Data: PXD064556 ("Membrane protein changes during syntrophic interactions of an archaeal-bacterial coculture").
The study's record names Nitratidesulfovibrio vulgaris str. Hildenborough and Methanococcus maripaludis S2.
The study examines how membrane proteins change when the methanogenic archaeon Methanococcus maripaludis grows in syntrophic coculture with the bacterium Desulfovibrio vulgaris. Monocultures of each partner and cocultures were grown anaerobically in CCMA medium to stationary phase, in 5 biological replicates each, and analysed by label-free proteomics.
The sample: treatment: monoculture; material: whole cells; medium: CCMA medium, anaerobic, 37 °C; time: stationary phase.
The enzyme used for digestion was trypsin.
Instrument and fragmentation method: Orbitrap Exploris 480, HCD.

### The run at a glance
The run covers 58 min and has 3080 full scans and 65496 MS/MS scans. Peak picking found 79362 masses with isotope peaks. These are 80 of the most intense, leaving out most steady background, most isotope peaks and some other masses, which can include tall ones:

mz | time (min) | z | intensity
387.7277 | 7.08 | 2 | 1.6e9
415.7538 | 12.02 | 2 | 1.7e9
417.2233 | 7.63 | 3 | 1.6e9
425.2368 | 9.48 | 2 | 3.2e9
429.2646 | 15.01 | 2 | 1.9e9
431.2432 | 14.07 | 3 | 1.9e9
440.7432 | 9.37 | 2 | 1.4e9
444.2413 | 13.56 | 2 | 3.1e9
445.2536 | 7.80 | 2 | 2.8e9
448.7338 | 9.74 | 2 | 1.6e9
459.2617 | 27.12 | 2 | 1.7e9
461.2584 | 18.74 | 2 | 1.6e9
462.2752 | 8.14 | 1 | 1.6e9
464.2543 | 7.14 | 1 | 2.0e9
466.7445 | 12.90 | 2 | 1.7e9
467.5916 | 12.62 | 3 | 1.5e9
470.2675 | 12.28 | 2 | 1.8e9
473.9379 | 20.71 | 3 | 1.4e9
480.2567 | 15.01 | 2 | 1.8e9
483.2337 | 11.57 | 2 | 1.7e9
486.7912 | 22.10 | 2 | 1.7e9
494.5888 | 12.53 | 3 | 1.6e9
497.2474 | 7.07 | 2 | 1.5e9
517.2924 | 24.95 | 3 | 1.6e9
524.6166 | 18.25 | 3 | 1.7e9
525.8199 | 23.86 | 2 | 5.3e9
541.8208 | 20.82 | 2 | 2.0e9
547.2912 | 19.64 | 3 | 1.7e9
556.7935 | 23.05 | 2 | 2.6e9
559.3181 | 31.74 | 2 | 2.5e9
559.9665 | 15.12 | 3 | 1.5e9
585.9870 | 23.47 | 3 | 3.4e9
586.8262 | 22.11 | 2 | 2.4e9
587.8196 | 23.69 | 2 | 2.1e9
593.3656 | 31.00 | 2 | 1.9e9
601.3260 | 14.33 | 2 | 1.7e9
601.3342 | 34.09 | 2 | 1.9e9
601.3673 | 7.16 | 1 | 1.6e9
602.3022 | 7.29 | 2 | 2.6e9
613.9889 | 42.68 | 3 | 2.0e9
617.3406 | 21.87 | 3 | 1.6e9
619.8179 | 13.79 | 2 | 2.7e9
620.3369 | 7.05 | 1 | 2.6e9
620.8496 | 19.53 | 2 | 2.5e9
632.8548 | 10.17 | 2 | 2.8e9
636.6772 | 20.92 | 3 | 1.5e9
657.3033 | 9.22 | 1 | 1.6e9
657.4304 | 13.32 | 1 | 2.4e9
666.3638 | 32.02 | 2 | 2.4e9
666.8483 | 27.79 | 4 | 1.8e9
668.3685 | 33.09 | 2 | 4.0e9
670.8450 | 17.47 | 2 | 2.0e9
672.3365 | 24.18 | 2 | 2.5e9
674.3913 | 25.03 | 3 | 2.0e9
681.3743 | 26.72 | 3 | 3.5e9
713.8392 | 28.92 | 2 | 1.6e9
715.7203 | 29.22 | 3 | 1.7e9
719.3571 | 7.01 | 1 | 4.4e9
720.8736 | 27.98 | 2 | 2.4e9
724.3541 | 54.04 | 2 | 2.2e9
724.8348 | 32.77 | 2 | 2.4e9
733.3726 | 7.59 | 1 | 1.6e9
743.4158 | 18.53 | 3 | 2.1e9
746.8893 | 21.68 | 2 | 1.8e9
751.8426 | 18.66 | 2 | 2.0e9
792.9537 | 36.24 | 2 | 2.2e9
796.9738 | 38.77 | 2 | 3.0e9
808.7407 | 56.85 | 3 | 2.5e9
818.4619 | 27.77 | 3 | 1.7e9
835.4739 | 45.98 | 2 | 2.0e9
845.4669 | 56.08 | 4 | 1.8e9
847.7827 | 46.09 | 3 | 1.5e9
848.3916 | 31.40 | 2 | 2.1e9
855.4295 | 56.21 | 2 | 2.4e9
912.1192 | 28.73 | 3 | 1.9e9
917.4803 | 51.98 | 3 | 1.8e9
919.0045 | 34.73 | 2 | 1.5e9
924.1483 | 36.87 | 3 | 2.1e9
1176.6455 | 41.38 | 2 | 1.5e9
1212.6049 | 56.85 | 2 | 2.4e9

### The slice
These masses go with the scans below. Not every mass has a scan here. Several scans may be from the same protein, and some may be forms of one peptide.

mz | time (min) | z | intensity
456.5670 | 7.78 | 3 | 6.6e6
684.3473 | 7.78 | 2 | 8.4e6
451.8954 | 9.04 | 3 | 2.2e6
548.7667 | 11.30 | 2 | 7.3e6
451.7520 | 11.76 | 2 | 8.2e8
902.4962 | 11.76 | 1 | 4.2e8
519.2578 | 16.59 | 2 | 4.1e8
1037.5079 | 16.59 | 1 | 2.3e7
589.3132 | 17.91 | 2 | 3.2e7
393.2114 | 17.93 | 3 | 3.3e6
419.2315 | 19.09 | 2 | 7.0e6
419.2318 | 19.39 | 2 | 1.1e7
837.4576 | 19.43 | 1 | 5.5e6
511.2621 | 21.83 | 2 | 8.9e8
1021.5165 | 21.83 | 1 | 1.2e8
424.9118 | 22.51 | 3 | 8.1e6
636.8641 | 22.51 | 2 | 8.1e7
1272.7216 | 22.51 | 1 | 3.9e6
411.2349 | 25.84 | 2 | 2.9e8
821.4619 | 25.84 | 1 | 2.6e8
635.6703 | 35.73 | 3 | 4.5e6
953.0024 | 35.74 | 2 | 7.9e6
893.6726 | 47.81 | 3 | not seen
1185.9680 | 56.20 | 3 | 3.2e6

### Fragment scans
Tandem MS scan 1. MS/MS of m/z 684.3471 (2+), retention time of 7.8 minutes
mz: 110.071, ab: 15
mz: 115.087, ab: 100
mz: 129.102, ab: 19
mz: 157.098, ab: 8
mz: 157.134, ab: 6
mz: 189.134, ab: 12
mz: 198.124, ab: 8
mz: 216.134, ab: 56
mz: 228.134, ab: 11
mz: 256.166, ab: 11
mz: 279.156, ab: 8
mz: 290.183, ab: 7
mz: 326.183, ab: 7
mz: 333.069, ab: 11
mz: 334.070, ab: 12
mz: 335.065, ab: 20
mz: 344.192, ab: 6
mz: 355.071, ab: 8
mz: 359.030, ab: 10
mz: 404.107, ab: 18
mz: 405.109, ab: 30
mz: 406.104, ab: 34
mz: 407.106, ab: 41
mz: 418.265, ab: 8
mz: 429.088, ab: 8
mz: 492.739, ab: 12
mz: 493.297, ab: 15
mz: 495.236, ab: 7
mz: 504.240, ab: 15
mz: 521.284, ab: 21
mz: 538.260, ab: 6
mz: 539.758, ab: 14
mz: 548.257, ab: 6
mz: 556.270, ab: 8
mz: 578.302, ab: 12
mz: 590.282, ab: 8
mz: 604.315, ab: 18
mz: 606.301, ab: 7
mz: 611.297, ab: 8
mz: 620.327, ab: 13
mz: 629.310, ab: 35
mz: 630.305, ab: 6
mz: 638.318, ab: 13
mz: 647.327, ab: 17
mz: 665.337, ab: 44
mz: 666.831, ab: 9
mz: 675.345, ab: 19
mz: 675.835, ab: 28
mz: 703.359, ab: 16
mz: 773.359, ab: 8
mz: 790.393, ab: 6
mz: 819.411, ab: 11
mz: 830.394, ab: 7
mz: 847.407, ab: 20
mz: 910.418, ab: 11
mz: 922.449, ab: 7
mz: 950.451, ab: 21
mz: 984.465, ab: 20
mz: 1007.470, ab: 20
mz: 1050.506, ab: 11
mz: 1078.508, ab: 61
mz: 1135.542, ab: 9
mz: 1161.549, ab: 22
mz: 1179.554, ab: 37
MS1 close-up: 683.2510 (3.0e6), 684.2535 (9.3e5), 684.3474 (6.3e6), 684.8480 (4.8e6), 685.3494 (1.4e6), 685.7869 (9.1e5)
Marked peaks: y1 at 189.134; y2 at 290.183; y6 at 606.301; y7 at 703.359; y8 at 790.393; y9 at 847.407; y10 at 984.465; y10++ at 492.739; b2 at 157.098; b3 at 256.166; b5 at 521.284; b6 at 578.302; b7 at 665.337; b9 at 819.411; b10 at 950.451; b11 at 1007.470; b11++ at 504.240; b12 at 1078.508; b12++ at 539.758; b13 at 1179.554; b13++ at 590.282; y3-NH3 at 344.192; y8-NH3 at 773.359; y9-NH3 at 830.394; y11-NH3++ at 548.257; b7-H2O at 647.327; b11-H2O++ at 495.236; b13-H2O at 1161.549; a2 at 129.102; p-H2O++ at 675.345; p-NH3++ at 675.835; int(VQ) at 228.134; Imm-H at 110.071
Rank 1: GVVQHGSPGMGATR(+14.02)
Conf.: fairly high

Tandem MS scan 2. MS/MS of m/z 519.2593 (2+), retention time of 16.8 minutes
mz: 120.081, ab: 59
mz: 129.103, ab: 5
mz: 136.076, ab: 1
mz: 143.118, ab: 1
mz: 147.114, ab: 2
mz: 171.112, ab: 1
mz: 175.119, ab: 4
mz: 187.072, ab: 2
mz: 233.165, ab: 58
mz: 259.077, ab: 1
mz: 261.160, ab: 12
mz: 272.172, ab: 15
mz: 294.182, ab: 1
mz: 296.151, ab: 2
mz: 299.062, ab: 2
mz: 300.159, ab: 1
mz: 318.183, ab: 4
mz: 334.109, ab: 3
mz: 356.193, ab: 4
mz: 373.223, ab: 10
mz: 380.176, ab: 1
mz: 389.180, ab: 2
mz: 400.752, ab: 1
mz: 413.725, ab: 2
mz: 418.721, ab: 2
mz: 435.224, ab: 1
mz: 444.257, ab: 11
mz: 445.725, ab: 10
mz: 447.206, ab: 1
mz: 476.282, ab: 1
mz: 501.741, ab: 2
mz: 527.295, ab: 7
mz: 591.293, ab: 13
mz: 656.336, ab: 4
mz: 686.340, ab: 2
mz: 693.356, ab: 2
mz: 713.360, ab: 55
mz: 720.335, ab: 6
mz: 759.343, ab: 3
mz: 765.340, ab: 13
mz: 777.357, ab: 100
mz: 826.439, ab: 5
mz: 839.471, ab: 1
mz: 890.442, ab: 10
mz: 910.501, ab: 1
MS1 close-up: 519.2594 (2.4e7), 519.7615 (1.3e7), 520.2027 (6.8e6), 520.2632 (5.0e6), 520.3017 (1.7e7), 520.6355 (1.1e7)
Marked peaks: y1 at 175.119; y3 at 373.223; y4 at 444.257; y5 at 591.293; y5++ at 296.151; y6 at 720.335; y7 at 777.357; y7++ at 389.180; y8 at 890.442; y8++ at 445.725; b2 at 261.160; b3 at 318.183; y3-NH3 at 356.193; y5-CH4SO at 527.295; y6-CH4SO at 656.336; y7-CH4SO at 713.360; y7-H2O at 759.343; y7-H2O++ at 380.176; y8-CH4SO at 826.439; y8-CH4SO++ at 413.725; a2 at 233.165; int(LG-CO) at 143.118; int(LG) at 171.112; int(GE) at 187.072; int(LGE) at 300.159; int(GEM(+15.99)) at 334.109; Imm-F at 120.081
Rank 1: FLGEM(+15.99)APTR
Conf.: high

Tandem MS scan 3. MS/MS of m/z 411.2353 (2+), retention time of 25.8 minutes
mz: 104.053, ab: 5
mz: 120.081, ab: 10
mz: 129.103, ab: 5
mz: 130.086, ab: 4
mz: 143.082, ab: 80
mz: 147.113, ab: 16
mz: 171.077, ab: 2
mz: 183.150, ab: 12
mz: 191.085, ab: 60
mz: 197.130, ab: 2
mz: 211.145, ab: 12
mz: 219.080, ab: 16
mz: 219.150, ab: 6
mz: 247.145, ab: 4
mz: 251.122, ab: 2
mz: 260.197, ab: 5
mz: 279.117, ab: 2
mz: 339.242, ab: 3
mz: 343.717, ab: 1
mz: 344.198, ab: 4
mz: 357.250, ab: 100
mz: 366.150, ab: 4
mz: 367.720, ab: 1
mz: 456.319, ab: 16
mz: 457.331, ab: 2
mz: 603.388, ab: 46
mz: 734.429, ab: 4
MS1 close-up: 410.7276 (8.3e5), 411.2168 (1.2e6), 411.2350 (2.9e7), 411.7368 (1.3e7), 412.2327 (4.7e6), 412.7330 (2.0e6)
Marked peaks: y1 at 147.113; y2 at 260.197; y3 at 357.250; y4 at 456.319; y5 at 603.388; y6 at 734.429; y6++ at 367.720; b2 at 219.080; b3 at 366.150; y1-H2O at 129.103; y1-NH3 at 130.086; y3-H2O at 339.242; a2 at 191.085; int(PI-CO) at 183.150; int(VP) at 197.130; int(PI) at 211.145; int(FV-CO) at 219.150; int(FV) at 247.145; int(MF-CO) at 251.122; int(MF) at 279.117; int(FVP) at 344.198; Imm-M at 104.053; Imm-F at 120.081
Rank 1: SMFVPIK
Conf.: high

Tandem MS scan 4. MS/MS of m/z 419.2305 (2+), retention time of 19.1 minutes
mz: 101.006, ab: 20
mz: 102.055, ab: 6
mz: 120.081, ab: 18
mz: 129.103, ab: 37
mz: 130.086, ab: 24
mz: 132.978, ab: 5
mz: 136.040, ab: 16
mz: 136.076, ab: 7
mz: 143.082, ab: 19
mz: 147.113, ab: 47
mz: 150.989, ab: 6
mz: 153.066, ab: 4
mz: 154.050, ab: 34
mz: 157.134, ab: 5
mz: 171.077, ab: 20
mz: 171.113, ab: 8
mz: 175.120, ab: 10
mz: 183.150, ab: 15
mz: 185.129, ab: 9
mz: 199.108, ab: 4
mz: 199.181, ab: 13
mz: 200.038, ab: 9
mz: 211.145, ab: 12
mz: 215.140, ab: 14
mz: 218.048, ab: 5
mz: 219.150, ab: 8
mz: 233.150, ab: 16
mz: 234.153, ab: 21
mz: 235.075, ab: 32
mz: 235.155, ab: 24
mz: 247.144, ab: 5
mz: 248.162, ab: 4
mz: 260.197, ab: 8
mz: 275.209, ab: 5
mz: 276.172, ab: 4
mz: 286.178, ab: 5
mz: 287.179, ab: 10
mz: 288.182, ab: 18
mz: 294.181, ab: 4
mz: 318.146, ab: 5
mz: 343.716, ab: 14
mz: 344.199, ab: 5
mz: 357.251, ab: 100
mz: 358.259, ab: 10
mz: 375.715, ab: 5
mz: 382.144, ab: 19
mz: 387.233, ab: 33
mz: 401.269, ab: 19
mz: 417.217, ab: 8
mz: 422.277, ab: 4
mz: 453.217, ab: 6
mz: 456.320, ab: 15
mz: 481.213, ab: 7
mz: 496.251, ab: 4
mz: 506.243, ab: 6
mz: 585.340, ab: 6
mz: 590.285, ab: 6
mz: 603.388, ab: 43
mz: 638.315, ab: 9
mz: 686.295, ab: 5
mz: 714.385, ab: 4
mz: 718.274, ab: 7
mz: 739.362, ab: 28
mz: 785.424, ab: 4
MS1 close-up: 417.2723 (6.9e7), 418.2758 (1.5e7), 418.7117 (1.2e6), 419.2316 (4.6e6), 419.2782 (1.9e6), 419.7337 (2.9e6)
Compared with scan 3, the neutral mass is about 15.99 Da heavier. Recurring here: scan 3's y1, y2, y3, y4 and y5. Moved by the same mass, divided by the ion's charge: that scan's b2 to 235.075, b3 to 382.144, y6++ to 375.715.
Marked peaks: y1 at 147.113; y2 at 260.197; y3 at 357.251; y4 at 456.320; y5 at 603.388; y6++ at 375.715; b2 at 235.075; b3 at 382.144; b4 at 481.213; y1-H2O at 129.103; y1-NH3 at 130.086; y6-CH4SO++ at 343.716; b2-CH4SO at 171.077; b3-CH4SO at 318.146; b4-CH4SO at 417.217; a4 at 453.217; p-CH4SO++ at 387.233; int(FVP) at 344.199; Imm-F at 120.081
Rank 1: SM(+15.99)FVPIK
Conf.: high

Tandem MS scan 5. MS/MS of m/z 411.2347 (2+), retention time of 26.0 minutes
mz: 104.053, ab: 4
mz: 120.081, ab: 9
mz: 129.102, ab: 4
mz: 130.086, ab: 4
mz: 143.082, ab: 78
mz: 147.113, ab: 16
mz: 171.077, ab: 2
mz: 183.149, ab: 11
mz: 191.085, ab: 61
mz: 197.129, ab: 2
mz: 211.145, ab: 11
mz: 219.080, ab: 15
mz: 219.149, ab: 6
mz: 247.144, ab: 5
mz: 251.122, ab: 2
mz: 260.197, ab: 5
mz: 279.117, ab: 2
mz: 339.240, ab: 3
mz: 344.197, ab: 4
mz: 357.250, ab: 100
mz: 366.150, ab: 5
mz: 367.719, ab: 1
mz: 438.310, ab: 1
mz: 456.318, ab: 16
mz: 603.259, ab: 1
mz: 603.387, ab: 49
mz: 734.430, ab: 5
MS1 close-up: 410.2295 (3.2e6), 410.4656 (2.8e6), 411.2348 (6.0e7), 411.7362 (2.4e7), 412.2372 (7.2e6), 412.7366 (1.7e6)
Same precursor as scan 3 and at about the same time. The peaks in common include that scan's b3, y1, y2, y3, y4, y5, y6 and y6++.
Marked peaks: y1 at 147.113; y2 at 260.197; y3 at 357.250; y4 at 456.318; y5 at 603.387; y6 at 734.430; y6++ at 367.719; b2 at 219.080; b3 at 366.150; y1-H2O at 129.102; y1-NH3 at 130.086; y3-H2O at 339.240; y4-H2O at 438.310; a2 at 191.085; int(PI-CO) at 183.149; int(VP) at 197.129; int(PI) at 211.145; int(FV-CO) at 219.149; int(FV) at 247.144; int(MF-CO) at 251.122; int(MF) at 279.117; int(FVP) at 344.197; Imm-M at 104.053; Imm-F at 120.081
Rank 1: SMFVPIK
Conf.: high

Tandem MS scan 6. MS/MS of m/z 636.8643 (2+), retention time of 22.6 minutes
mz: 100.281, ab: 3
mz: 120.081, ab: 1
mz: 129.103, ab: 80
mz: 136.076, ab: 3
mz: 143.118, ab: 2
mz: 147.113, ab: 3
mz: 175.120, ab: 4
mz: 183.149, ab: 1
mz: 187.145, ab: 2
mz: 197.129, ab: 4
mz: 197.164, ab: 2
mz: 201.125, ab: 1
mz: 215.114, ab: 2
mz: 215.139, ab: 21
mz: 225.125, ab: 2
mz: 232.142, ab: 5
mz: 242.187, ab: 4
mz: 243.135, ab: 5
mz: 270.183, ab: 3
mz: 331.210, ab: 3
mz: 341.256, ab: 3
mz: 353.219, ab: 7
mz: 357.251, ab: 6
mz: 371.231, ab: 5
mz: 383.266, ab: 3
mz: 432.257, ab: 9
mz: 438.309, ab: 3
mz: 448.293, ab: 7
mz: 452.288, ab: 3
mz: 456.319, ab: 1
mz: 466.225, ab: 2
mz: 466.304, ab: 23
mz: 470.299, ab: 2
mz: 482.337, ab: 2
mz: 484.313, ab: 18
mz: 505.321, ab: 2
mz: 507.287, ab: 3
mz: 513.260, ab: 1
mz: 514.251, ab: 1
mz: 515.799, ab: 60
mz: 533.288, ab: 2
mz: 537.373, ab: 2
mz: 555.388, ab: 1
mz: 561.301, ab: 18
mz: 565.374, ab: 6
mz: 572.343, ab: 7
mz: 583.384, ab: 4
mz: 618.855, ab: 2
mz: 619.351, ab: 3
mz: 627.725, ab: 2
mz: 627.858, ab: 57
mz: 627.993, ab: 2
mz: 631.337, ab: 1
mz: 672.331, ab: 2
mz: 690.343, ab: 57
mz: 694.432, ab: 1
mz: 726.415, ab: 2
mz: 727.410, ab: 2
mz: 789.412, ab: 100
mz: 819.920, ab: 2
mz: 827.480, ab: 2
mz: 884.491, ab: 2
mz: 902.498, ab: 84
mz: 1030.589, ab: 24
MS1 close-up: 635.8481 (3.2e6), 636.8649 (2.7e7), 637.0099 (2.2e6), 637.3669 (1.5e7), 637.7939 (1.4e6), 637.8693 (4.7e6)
Marked peaks: y1 at 175.120; y2 at 232.142; y3 at 331.210; y4 at 432.257; y5 at 561.301; y6 at 690.343; y7 at 789.412; y8 at 902.498; y9 at 1030.589; y9++ at 515.799; y10++ at 572.343; b2 at 243.135; b3 at 371.231; b4 at 484.313; b5 at 583.384; y2-NH3 at 215.114; y6-H2O at 672.331; y8-H2O at 884.491; y9-NH3++ at 507.287; b2-H2O at 225.125; b3-H2O at 353.219; b4-H2O at 466.304; b5-H2O at 565.374; a2 at 215.139; a4 at 456.319; a5 at 555.388; p-H2O++ at 627.858; int(TV) at 201.125; int(IK) at 242.187; int(KLV) at 341.256; int(KLVE) at 470.299
Rank 1: EIKLVEETVGR
Conf.: high

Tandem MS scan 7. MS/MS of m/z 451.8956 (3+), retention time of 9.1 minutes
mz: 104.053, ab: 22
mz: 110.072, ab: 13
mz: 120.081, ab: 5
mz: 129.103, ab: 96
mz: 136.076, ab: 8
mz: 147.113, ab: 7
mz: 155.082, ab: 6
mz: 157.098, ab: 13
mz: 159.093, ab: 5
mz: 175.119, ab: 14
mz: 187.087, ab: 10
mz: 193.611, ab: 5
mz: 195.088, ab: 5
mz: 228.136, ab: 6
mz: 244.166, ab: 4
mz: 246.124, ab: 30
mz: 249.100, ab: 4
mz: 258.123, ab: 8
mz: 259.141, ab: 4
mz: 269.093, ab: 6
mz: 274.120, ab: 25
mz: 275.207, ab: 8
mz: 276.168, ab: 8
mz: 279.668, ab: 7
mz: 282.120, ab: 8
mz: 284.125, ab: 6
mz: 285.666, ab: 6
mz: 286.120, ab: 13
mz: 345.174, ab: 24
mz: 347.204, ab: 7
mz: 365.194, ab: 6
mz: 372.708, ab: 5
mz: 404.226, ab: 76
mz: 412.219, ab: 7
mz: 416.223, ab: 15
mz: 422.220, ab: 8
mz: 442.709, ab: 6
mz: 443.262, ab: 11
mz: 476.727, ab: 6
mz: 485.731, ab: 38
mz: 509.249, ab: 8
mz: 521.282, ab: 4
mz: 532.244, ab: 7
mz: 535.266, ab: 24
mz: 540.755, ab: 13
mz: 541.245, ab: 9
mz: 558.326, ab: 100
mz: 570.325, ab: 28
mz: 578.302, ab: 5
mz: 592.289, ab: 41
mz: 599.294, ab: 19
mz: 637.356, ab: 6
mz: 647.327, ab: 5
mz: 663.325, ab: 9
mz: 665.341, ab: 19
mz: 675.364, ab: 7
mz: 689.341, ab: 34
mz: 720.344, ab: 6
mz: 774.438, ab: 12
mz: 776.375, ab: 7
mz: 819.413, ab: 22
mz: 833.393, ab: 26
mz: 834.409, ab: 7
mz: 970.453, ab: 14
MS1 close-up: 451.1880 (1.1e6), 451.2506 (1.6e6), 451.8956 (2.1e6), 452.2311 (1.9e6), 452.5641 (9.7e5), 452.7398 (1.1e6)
Against scan 1, the neutral mass is about 14.01 Da lighter. Shared peaks include scan 1's b2, b5, b6, b7 and b9. Shifted by that mass: that scan's y1 to 175.119, y2 to 276.168, y6 to 592.289, y7 to 689.341, y8 to 776.375.
Marked peaks: y1 at 175.119; y2 at 276.168; y3 at 347.204; y4 at 404.226; y5 at 535.266; y6 at 592.289; y7 at 689.341; y7++ at 345.174; y8 at 776.375; y9 at 833.393; y10 at 970.453; y10++ at 485.731; y12++ at 599.294; b2 at 157.098; b5 at 521.282; b6 at 578.302; b7 at 665.341; b9 at 819.413; y2-NH3 at 259.141; y4-H2O++ at 193.611; y10-H2O++ at 476.727; y11-H2O++ at 540.755; y11-NH3++ at 541.245; b7-H2O at 647.327; a2 at 129.103; int(PG) at 155.082; int(HG) at 195.088; int(VQ) at 228.136; int(HGS) at 282.120; int(PGM) at 286.120; int(VQH) at 365.194; Imm-M at 104.053; Imm-H at 110.072
Rank 1: GVVQHGSPGMGATR
Conf.: high

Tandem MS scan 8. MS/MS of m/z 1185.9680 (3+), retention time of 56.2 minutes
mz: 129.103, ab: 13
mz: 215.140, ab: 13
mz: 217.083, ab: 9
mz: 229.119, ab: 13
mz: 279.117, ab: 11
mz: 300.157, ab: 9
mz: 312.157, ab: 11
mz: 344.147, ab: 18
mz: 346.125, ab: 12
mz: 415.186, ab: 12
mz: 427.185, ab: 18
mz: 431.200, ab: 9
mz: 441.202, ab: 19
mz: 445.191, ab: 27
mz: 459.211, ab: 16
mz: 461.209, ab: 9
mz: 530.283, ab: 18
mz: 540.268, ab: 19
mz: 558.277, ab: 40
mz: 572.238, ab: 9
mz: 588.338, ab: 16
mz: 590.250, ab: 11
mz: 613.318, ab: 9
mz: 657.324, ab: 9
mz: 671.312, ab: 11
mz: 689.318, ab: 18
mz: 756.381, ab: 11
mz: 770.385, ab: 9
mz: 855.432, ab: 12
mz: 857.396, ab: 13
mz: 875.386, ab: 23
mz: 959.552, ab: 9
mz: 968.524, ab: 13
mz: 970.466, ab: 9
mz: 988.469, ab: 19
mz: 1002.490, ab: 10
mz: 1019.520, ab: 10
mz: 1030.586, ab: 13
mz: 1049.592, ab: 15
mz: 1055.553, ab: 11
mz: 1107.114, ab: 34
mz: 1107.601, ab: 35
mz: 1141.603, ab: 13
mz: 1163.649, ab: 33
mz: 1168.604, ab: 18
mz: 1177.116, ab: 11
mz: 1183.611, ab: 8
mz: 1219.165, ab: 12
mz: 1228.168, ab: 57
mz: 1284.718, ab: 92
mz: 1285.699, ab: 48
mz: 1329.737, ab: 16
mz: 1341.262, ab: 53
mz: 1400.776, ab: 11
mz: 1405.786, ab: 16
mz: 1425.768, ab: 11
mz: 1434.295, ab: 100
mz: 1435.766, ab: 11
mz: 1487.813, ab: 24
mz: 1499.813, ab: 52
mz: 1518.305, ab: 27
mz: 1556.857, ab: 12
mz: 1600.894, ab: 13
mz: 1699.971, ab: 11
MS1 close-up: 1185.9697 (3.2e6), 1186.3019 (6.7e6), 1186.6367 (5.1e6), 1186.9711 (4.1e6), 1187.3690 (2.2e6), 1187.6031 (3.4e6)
Marked peaks: -
Rank 1: unknown

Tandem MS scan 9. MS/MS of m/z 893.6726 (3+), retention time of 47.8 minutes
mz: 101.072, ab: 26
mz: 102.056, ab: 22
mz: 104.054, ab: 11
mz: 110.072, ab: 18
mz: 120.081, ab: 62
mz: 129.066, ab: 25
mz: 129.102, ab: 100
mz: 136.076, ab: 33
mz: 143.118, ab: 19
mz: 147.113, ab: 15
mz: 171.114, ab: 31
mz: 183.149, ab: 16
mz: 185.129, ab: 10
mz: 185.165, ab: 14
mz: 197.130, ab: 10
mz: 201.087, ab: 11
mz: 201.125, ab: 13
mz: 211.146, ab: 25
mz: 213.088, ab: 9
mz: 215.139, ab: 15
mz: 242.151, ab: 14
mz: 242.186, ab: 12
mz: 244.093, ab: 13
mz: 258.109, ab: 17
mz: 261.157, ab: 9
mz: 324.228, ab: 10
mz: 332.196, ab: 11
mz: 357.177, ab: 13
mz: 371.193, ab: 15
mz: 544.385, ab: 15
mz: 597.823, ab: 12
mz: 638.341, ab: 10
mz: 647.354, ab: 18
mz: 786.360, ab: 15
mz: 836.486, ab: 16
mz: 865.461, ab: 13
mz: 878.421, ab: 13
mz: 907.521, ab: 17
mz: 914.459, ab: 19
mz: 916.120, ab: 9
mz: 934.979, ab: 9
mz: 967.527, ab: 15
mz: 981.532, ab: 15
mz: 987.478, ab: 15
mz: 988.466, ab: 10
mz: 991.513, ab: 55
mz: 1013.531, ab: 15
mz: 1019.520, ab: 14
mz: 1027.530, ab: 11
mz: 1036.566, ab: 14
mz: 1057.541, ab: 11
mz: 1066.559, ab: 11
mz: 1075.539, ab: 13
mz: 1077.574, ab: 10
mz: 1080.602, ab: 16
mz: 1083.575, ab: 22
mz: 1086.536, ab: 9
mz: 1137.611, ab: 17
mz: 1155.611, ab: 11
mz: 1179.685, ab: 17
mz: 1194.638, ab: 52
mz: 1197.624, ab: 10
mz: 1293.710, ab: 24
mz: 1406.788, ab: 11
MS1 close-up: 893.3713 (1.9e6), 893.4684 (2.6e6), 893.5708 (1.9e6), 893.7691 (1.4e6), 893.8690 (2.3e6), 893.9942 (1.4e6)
Marked peaks: -
Rank 1: no peptide assigned

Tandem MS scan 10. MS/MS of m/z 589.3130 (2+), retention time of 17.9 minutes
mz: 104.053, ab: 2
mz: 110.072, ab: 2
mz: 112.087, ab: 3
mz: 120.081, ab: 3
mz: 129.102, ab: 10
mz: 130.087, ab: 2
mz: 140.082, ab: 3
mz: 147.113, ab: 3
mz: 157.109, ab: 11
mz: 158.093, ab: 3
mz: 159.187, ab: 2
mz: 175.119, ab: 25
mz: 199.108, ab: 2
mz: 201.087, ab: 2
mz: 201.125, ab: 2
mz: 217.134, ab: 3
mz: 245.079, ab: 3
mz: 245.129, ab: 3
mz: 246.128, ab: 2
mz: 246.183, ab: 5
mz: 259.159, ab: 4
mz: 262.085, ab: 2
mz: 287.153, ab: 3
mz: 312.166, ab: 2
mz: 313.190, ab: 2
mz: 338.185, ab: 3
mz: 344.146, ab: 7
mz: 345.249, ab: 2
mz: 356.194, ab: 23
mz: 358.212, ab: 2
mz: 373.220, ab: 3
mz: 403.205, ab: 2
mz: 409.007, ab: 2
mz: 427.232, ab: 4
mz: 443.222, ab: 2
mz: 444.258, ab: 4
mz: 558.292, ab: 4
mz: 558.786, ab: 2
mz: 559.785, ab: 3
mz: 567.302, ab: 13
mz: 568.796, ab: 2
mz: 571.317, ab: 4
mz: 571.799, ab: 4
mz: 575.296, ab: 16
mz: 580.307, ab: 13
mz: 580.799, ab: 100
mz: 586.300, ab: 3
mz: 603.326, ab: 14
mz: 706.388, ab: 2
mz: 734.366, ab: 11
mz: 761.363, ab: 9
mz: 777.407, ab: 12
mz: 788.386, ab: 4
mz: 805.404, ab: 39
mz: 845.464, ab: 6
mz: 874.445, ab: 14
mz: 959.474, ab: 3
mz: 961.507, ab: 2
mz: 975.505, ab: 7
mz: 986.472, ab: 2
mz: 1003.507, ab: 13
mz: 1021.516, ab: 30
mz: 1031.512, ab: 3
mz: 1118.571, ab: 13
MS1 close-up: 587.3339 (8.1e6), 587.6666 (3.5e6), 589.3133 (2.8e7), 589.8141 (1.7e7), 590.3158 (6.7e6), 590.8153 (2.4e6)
Compared with scan 2, this peptide measures about 140.11 Da heavier. Recurring here: scan 2's y1, y3 and y4.
Marked peaks: y1 at 175.119; y3 at 373.220; y4 at 444.258; y5 at 575.296; y7 at 761.363; y8 at 874.445; y9 at 1021.516; b5 at 603.326; b6 at 734.366; b7 at 805.404; b7++ at 403.205; b9 at 1003.507; y1-H2O at 157.109; y1-NH3 at 158.093; y3-NH3 at 356.194; y4-NH3 at 427.232; b2-NH3 at 287.153; b5-NH3 at 586.300; b8-NH3++ at 443.222; b9-NH3 at 986.472; a7 at 777.407; a9 at 975.505; p-H2O++ at 580.307; p-NH3++ at 580.799; int(PT) at 199.108; Imm-M at 104.053; Imm-R-NH3 at 112.087; Imm-F at 120.081
Rank 1: RFLGEMAPTR
Conf.: high

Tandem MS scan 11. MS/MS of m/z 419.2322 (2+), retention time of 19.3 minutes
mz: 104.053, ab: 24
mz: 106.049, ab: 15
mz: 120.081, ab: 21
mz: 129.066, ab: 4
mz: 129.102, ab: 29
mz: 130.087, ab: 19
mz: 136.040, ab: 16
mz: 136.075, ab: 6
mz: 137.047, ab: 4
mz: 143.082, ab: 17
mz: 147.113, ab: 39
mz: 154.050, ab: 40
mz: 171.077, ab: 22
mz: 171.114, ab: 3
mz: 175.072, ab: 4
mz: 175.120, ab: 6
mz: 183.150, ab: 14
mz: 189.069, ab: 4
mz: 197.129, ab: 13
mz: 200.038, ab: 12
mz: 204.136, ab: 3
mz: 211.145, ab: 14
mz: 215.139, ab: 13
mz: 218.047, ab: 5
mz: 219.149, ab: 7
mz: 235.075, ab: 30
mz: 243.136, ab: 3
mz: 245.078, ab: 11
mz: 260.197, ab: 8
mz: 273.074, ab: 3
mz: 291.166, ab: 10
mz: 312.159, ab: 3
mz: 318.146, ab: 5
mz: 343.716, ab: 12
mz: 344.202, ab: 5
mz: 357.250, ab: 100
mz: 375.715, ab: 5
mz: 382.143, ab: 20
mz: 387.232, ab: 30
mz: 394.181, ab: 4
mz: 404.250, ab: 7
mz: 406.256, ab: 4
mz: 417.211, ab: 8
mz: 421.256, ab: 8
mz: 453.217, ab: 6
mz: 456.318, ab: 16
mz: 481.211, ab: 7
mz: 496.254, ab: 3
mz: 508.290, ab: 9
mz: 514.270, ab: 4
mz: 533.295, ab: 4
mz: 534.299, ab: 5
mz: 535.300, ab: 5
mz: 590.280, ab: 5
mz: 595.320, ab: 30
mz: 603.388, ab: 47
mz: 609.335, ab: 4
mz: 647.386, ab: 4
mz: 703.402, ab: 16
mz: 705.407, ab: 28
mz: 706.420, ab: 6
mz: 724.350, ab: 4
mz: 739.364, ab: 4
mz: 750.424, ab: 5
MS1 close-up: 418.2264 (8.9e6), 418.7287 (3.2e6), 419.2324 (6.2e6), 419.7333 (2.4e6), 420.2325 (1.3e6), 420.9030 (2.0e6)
Same precursor as scan 4 and at about the same time. Recurring here: that scan's b3, b4, y1, y2, y3, y4, y5 and y6++.
Marked peaks: y1 at 147.113; y2 at 260.197; y3 at 357.250; y4 at 456.318; y5 at 603.388; y6 at 750.424; y6++ at 375.715; b2 at 235.075; b3 at 382.143; b4 at 481.211; y1-H2O at 129.102; y1-NH3 at 130.087; y6-CH4SO++ at 343.716; b2-CH4SO at 171.077; b3-CH4SO at 318.146; b4-CH4SO at 417.211; b5-CH4SO at 514.270; a4 at 453.217; p-CH4SO++ at 387.232; int(PI-CO) at 183.150; int(VP) at 197.129; int(PI) at 211.145; int(M(+15.99)FV) at 394.181; Imm-M at 104.053; Imm-F at 120.081
Rank 1: SM(+15.99)FVPIK
Conf.: high

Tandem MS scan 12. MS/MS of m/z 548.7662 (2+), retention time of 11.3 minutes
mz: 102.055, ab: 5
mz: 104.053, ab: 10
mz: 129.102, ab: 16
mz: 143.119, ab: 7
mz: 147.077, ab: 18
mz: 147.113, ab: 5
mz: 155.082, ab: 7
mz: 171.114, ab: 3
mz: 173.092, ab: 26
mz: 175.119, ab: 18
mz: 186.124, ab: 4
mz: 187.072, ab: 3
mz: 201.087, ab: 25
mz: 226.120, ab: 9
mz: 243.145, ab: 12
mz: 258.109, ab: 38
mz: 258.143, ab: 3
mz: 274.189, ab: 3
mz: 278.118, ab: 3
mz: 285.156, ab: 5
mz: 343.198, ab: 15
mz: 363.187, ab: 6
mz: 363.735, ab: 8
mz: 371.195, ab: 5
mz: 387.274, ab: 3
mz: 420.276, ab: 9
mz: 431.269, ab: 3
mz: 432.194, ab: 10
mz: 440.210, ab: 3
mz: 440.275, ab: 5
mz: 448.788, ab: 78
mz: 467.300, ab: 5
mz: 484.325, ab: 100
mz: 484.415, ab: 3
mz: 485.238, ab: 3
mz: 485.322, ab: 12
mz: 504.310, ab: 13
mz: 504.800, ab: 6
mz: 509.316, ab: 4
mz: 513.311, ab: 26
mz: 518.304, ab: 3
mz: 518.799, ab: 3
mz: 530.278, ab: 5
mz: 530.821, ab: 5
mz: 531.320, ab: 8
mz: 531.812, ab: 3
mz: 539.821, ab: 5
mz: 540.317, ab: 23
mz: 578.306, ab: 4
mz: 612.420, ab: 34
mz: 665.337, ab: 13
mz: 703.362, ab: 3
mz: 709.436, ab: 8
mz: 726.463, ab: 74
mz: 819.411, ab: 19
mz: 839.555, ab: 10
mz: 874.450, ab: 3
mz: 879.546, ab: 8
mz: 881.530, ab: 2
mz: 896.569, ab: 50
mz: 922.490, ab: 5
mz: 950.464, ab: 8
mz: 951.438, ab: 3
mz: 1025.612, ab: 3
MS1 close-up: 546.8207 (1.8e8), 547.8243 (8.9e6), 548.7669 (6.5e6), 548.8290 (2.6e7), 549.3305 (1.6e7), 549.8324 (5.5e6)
Marked peaks: y2 at 147.077; y3 at 278.118; y5 at 432.194; b6 at 578.306; b7 at 665.337; b9 at 819.411; b10 at 950.464; a2 at 129.102; Imm-M at 104.053
Rank 1: GVVQHGSPGMGA
Conf.: low

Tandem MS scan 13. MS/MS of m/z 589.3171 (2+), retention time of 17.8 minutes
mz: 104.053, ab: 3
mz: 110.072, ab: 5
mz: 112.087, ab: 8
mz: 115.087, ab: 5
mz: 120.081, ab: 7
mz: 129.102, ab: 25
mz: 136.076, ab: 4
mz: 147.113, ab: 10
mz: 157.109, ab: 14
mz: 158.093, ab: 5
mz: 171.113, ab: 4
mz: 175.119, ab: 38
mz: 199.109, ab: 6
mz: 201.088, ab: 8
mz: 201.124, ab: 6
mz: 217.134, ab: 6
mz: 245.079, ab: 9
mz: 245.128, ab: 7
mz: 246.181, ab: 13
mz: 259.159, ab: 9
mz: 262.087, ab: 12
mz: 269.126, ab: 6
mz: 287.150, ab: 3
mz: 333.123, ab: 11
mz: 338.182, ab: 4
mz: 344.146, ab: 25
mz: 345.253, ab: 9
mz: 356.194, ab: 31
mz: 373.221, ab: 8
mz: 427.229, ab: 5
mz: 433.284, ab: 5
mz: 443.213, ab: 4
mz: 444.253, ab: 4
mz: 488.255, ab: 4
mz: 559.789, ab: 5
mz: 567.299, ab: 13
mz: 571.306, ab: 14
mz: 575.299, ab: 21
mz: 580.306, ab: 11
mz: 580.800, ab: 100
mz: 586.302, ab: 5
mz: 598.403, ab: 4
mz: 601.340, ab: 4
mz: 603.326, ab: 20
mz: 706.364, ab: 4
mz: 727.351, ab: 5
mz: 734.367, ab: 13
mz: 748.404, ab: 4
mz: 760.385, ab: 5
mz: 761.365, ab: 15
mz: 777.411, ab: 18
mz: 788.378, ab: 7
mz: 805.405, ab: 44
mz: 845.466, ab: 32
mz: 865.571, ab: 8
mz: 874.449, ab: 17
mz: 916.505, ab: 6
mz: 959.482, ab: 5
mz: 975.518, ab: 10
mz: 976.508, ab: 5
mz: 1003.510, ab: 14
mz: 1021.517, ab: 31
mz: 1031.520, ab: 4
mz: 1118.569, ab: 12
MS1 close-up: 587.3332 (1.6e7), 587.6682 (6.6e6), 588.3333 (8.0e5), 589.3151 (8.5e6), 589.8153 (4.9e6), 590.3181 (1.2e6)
Same precursor as scan 10 and at about the same time. The peaks in common include scan 10's b9, y1, y3, y4, y5, y7, y8 and y9.
Marked peaks: y1 at 175.119; y3 at 373.221; y4 at 444.253; y5 at 575.299; y7 at 761.365; y8 at 874.449; y9 at 1021.517; b5 at 603.326; b6 at 734.367; b7 at 805.405; b9 at 1003.510; y1-H2O at 157.109; y1-NH3 at 158.093; y3-NH3 at 356.194; y4-NH3 at 427.229; b2-NH3 at 287.150; b5-NH3 at 586.302; b7-NH3 at 788.378; a7 at 777.411; p-H2O++ at 580.306; p-NH3++ at 580.800; int(LG) at 171.113; int(PT) at 199.109; Imm-M at 104.053; Imm-R-NH3 at 112.087; Imm-F at 120.081
Rank 1: RFLGEMAPTR
Conf.: high

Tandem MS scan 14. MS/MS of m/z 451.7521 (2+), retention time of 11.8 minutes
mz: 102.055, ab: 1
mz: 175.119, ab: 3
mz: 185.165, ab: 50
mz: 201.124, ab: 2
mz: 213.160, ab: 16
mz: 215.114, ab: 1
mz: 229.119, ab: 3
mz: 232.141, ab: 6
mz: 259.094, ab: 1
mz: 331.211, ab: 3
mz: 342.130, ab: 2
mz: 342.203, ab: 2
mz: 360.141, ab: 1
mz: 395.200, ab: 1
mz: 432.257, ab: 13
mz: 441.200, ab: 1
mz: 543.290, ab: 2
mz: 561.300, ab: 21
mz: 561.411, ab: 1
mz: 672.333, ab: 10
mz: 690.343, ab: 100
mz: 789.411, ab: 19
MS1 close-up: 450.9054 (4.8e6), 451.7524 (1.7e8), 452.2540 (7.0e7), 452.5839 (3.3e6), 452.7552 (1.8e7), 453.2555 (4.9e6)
Compared with scan 6, the neutral mass is about 370.22 Da lighter. Shared peaks include scan 6's y1, y2, y3, y4, y5, y6 and y7. Moved by the same mass: scan 6's b5 to 213.160 (b2 here).
Marked peaks: y1 at 175.119; y2 at 232.141; y3 at 331.211; y4 at 432.257; y5 at 561.300; y6 at 690.343; y7 at 789.411; b2 at 213.160; b3 at 342.203; y2-NH3 at 215.114; y5-H2O at 543.290; y6-H2O at 672.333; a2 at 185.165; int(TV) at 201.124; int(VE) at 229.119; int(EE) at 259.094; int(EET-H2O) at 342.130; int(EET) at 360.141; Imm-E at 102.055
Rank 1: LVEETVGR
Conf.: high

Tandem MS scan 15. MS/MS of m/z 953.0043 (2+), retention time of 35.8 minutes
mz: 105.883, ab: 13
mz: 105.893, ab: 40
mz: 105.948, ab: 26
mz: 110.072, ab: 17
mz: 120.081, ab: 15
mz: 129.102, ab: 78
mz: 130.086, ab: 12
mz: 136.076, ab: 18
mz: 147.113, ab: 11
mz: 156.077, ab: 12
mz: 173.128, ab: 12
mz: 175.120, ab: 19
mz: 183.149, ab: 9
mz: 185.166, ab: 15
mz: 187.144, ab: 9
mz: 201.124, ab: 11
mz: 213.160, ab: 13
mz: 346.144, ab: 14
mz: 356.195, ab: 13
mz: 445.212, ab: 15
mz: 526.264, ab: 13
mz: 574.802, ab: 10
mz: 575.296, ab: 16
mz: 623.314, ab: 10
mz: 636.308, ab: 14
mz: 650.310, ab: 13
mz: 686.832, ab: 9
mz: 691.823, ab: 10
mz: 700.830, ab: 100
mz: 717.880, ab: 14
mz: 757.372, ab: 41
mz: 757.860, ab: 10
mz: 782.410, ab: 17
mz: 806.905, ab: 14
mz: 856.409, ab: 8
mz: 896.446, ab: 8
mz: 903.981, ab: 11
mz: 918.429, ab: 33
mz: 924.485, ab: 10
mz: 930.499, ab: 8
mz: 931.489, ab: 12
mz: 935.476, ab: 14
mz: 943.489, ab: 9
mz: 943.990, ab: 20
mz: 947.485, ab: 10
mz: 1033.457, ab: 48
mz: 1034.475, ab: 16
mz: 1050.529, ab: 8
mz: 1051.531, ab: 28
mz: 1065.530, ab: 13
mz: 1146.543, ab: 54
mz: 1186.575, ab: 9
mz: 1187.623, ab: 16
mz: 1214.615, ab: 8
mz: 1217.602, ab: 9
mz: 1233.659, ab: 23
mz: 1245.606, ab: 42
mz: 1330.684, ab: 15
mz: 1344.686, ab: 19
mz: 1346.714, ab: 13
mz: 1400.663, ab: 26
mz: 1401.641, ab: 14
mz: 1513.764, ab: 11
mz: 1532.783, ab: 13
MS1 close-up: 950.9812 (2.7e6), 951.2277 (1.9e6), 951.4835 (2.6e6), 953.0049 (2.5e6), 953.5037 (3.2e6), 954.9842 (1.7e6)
Compared with scan 13, the neutral mass is about 727.37 Da heavier. Recurring here: scan 13's y1 and y5. Shifted by that mass: that scan's b5 to 1330.684 (b12 here), b7 to 1532.783 (b14 here).
Marked peaks: y1 at 175.120; y5 at 575.296; y13++ at 717.880; y14++ at 782.410; y16++ at 896.446; b2 at 213.160; b12 at 1330.684; b14 at 1532.783; y3-NH3 at 356.195; y11-NH3 at 1217.602; b15-NH3++ at 806.905; a2 at 185.166; p-H2O++ at 943.990; Imm-F at 120.081
Rank 1: LVEETVGRFLGEMAPTR
Conf.: fairly high

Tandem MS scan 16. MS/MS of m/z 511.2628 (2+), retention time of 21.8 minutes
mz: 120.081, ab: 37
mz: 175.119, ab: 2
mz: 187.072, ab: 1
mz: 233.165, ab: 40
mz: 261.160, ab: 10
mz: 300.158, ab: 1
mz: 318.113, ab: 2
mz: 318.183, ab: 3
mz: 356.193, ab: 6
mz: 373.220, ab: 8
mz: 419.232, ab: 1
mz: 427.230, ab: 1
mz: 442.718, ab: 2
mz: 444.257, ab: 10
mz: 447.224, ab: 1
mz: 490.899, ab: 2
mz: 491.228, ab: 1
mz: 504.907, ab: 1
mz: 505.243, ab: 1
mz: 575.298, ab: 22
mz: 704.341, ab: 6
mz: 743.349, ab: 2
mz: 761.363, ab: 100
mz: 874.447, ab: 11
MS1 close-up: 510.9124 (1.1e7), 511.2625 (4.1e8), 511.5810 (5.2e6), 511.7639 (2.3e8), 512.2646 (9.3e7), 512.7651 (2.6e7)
Relative to scan 2, this peptide measures about 15.99 Da lighter. Recurring here: that scan's b2, b3, y1, y3 and y4. Moved by the same mass: that scan's y5 to 575.298, y6 to 704.341, y7 to 761.363, y8 to 874.447.
Marked peaks: y1 at 175.119; y3 at 373.220; y4 at 444.257; y5 at 575.298; y6 at 704.341; y7 at 761.363; y8 at 874.447; b2 at 261.160; b3 at 318.183; b4 at 447.224; y3-NH3 at 356.193; y4-NH3 at 427.230; y7-H2O at 743.349; a2 at 233.165; a4 at 419.232; int(GE) at 187.072; int(LGE) at 300.158; int(GEM) at 318.113; Imm-F at 120.081
Rank 1: FLGEMAPTR
Conf.: high

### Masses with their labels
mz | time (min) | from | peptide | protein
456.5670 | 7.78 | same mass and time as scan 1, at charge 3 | GVVQHGSPGMGATR(+14.02) | rps19
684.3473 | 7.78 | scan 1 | GVVQHGSPGMGATR(+14.02) | rps19
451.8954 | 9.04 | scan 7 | GVVQHGSPGMGATR | rps19
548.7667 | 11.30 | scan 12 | GVVQHGSPGMGA (only a guess) | rps19, if the peptide is right
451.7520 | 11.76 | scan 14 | LVEETVGR | rps19
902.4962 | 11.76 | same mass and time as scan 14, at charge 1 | LVEETVGR | rps19
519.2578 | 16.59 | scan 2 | FLGEM(+15.99)APTR | rps19
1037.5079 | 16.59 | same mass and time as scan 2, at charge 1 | FLGEM(+15.99)APTR | rps19
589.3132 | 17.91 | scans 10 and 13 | RFLGEMAPTR | rps19
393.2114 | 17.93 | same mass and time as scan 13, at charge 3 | RFLGEMAPTR | rps19
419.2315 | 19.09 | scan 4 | SM(+15.99)FVPIK | rps19
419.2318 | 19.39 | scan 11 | SM(+15.99)FVPIK | rps19
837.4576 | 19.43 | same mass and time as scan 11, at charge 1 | SM(+15.99)FVPIK | rps19
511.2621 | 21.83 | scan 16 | FLGEMAPTR | rps19
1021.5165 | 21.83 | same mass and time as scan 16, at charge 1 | FLGEMAPTR | rps19
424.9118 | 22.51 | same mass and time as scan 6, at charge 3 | EIKLVEETVGR | rps19
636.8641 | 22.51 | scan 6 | EIKLVEETVGR | rps19
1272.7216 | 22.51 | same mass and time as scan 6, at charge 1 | EIKLVEETVGR | rps19
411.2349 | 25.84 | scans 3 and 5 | SMFVPIK | rps19
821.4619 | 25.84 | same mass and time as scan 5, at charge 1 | SMFVPIK | rps19
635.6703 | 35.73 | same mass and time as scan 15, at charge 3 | LVEETVGRFLGEMAPTR | rps19
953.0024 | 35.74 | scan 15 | LVEETVGRFLGEMAPTR | rps19
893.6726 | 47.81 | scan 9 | not assigned | -
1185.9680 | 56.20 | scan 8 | not assigned | -

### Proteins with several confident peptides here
- Scans 1, 2, 3, 4, 5, 6, 7, 10, 11, 13, 14, 15 and 16: 7 peptides of Small ribosomal subunit protein uS19 (rps19, Q6LX07). These scans cover residues 120-153 and 155-161 of its 161 residues. Scan 12 may belong here too.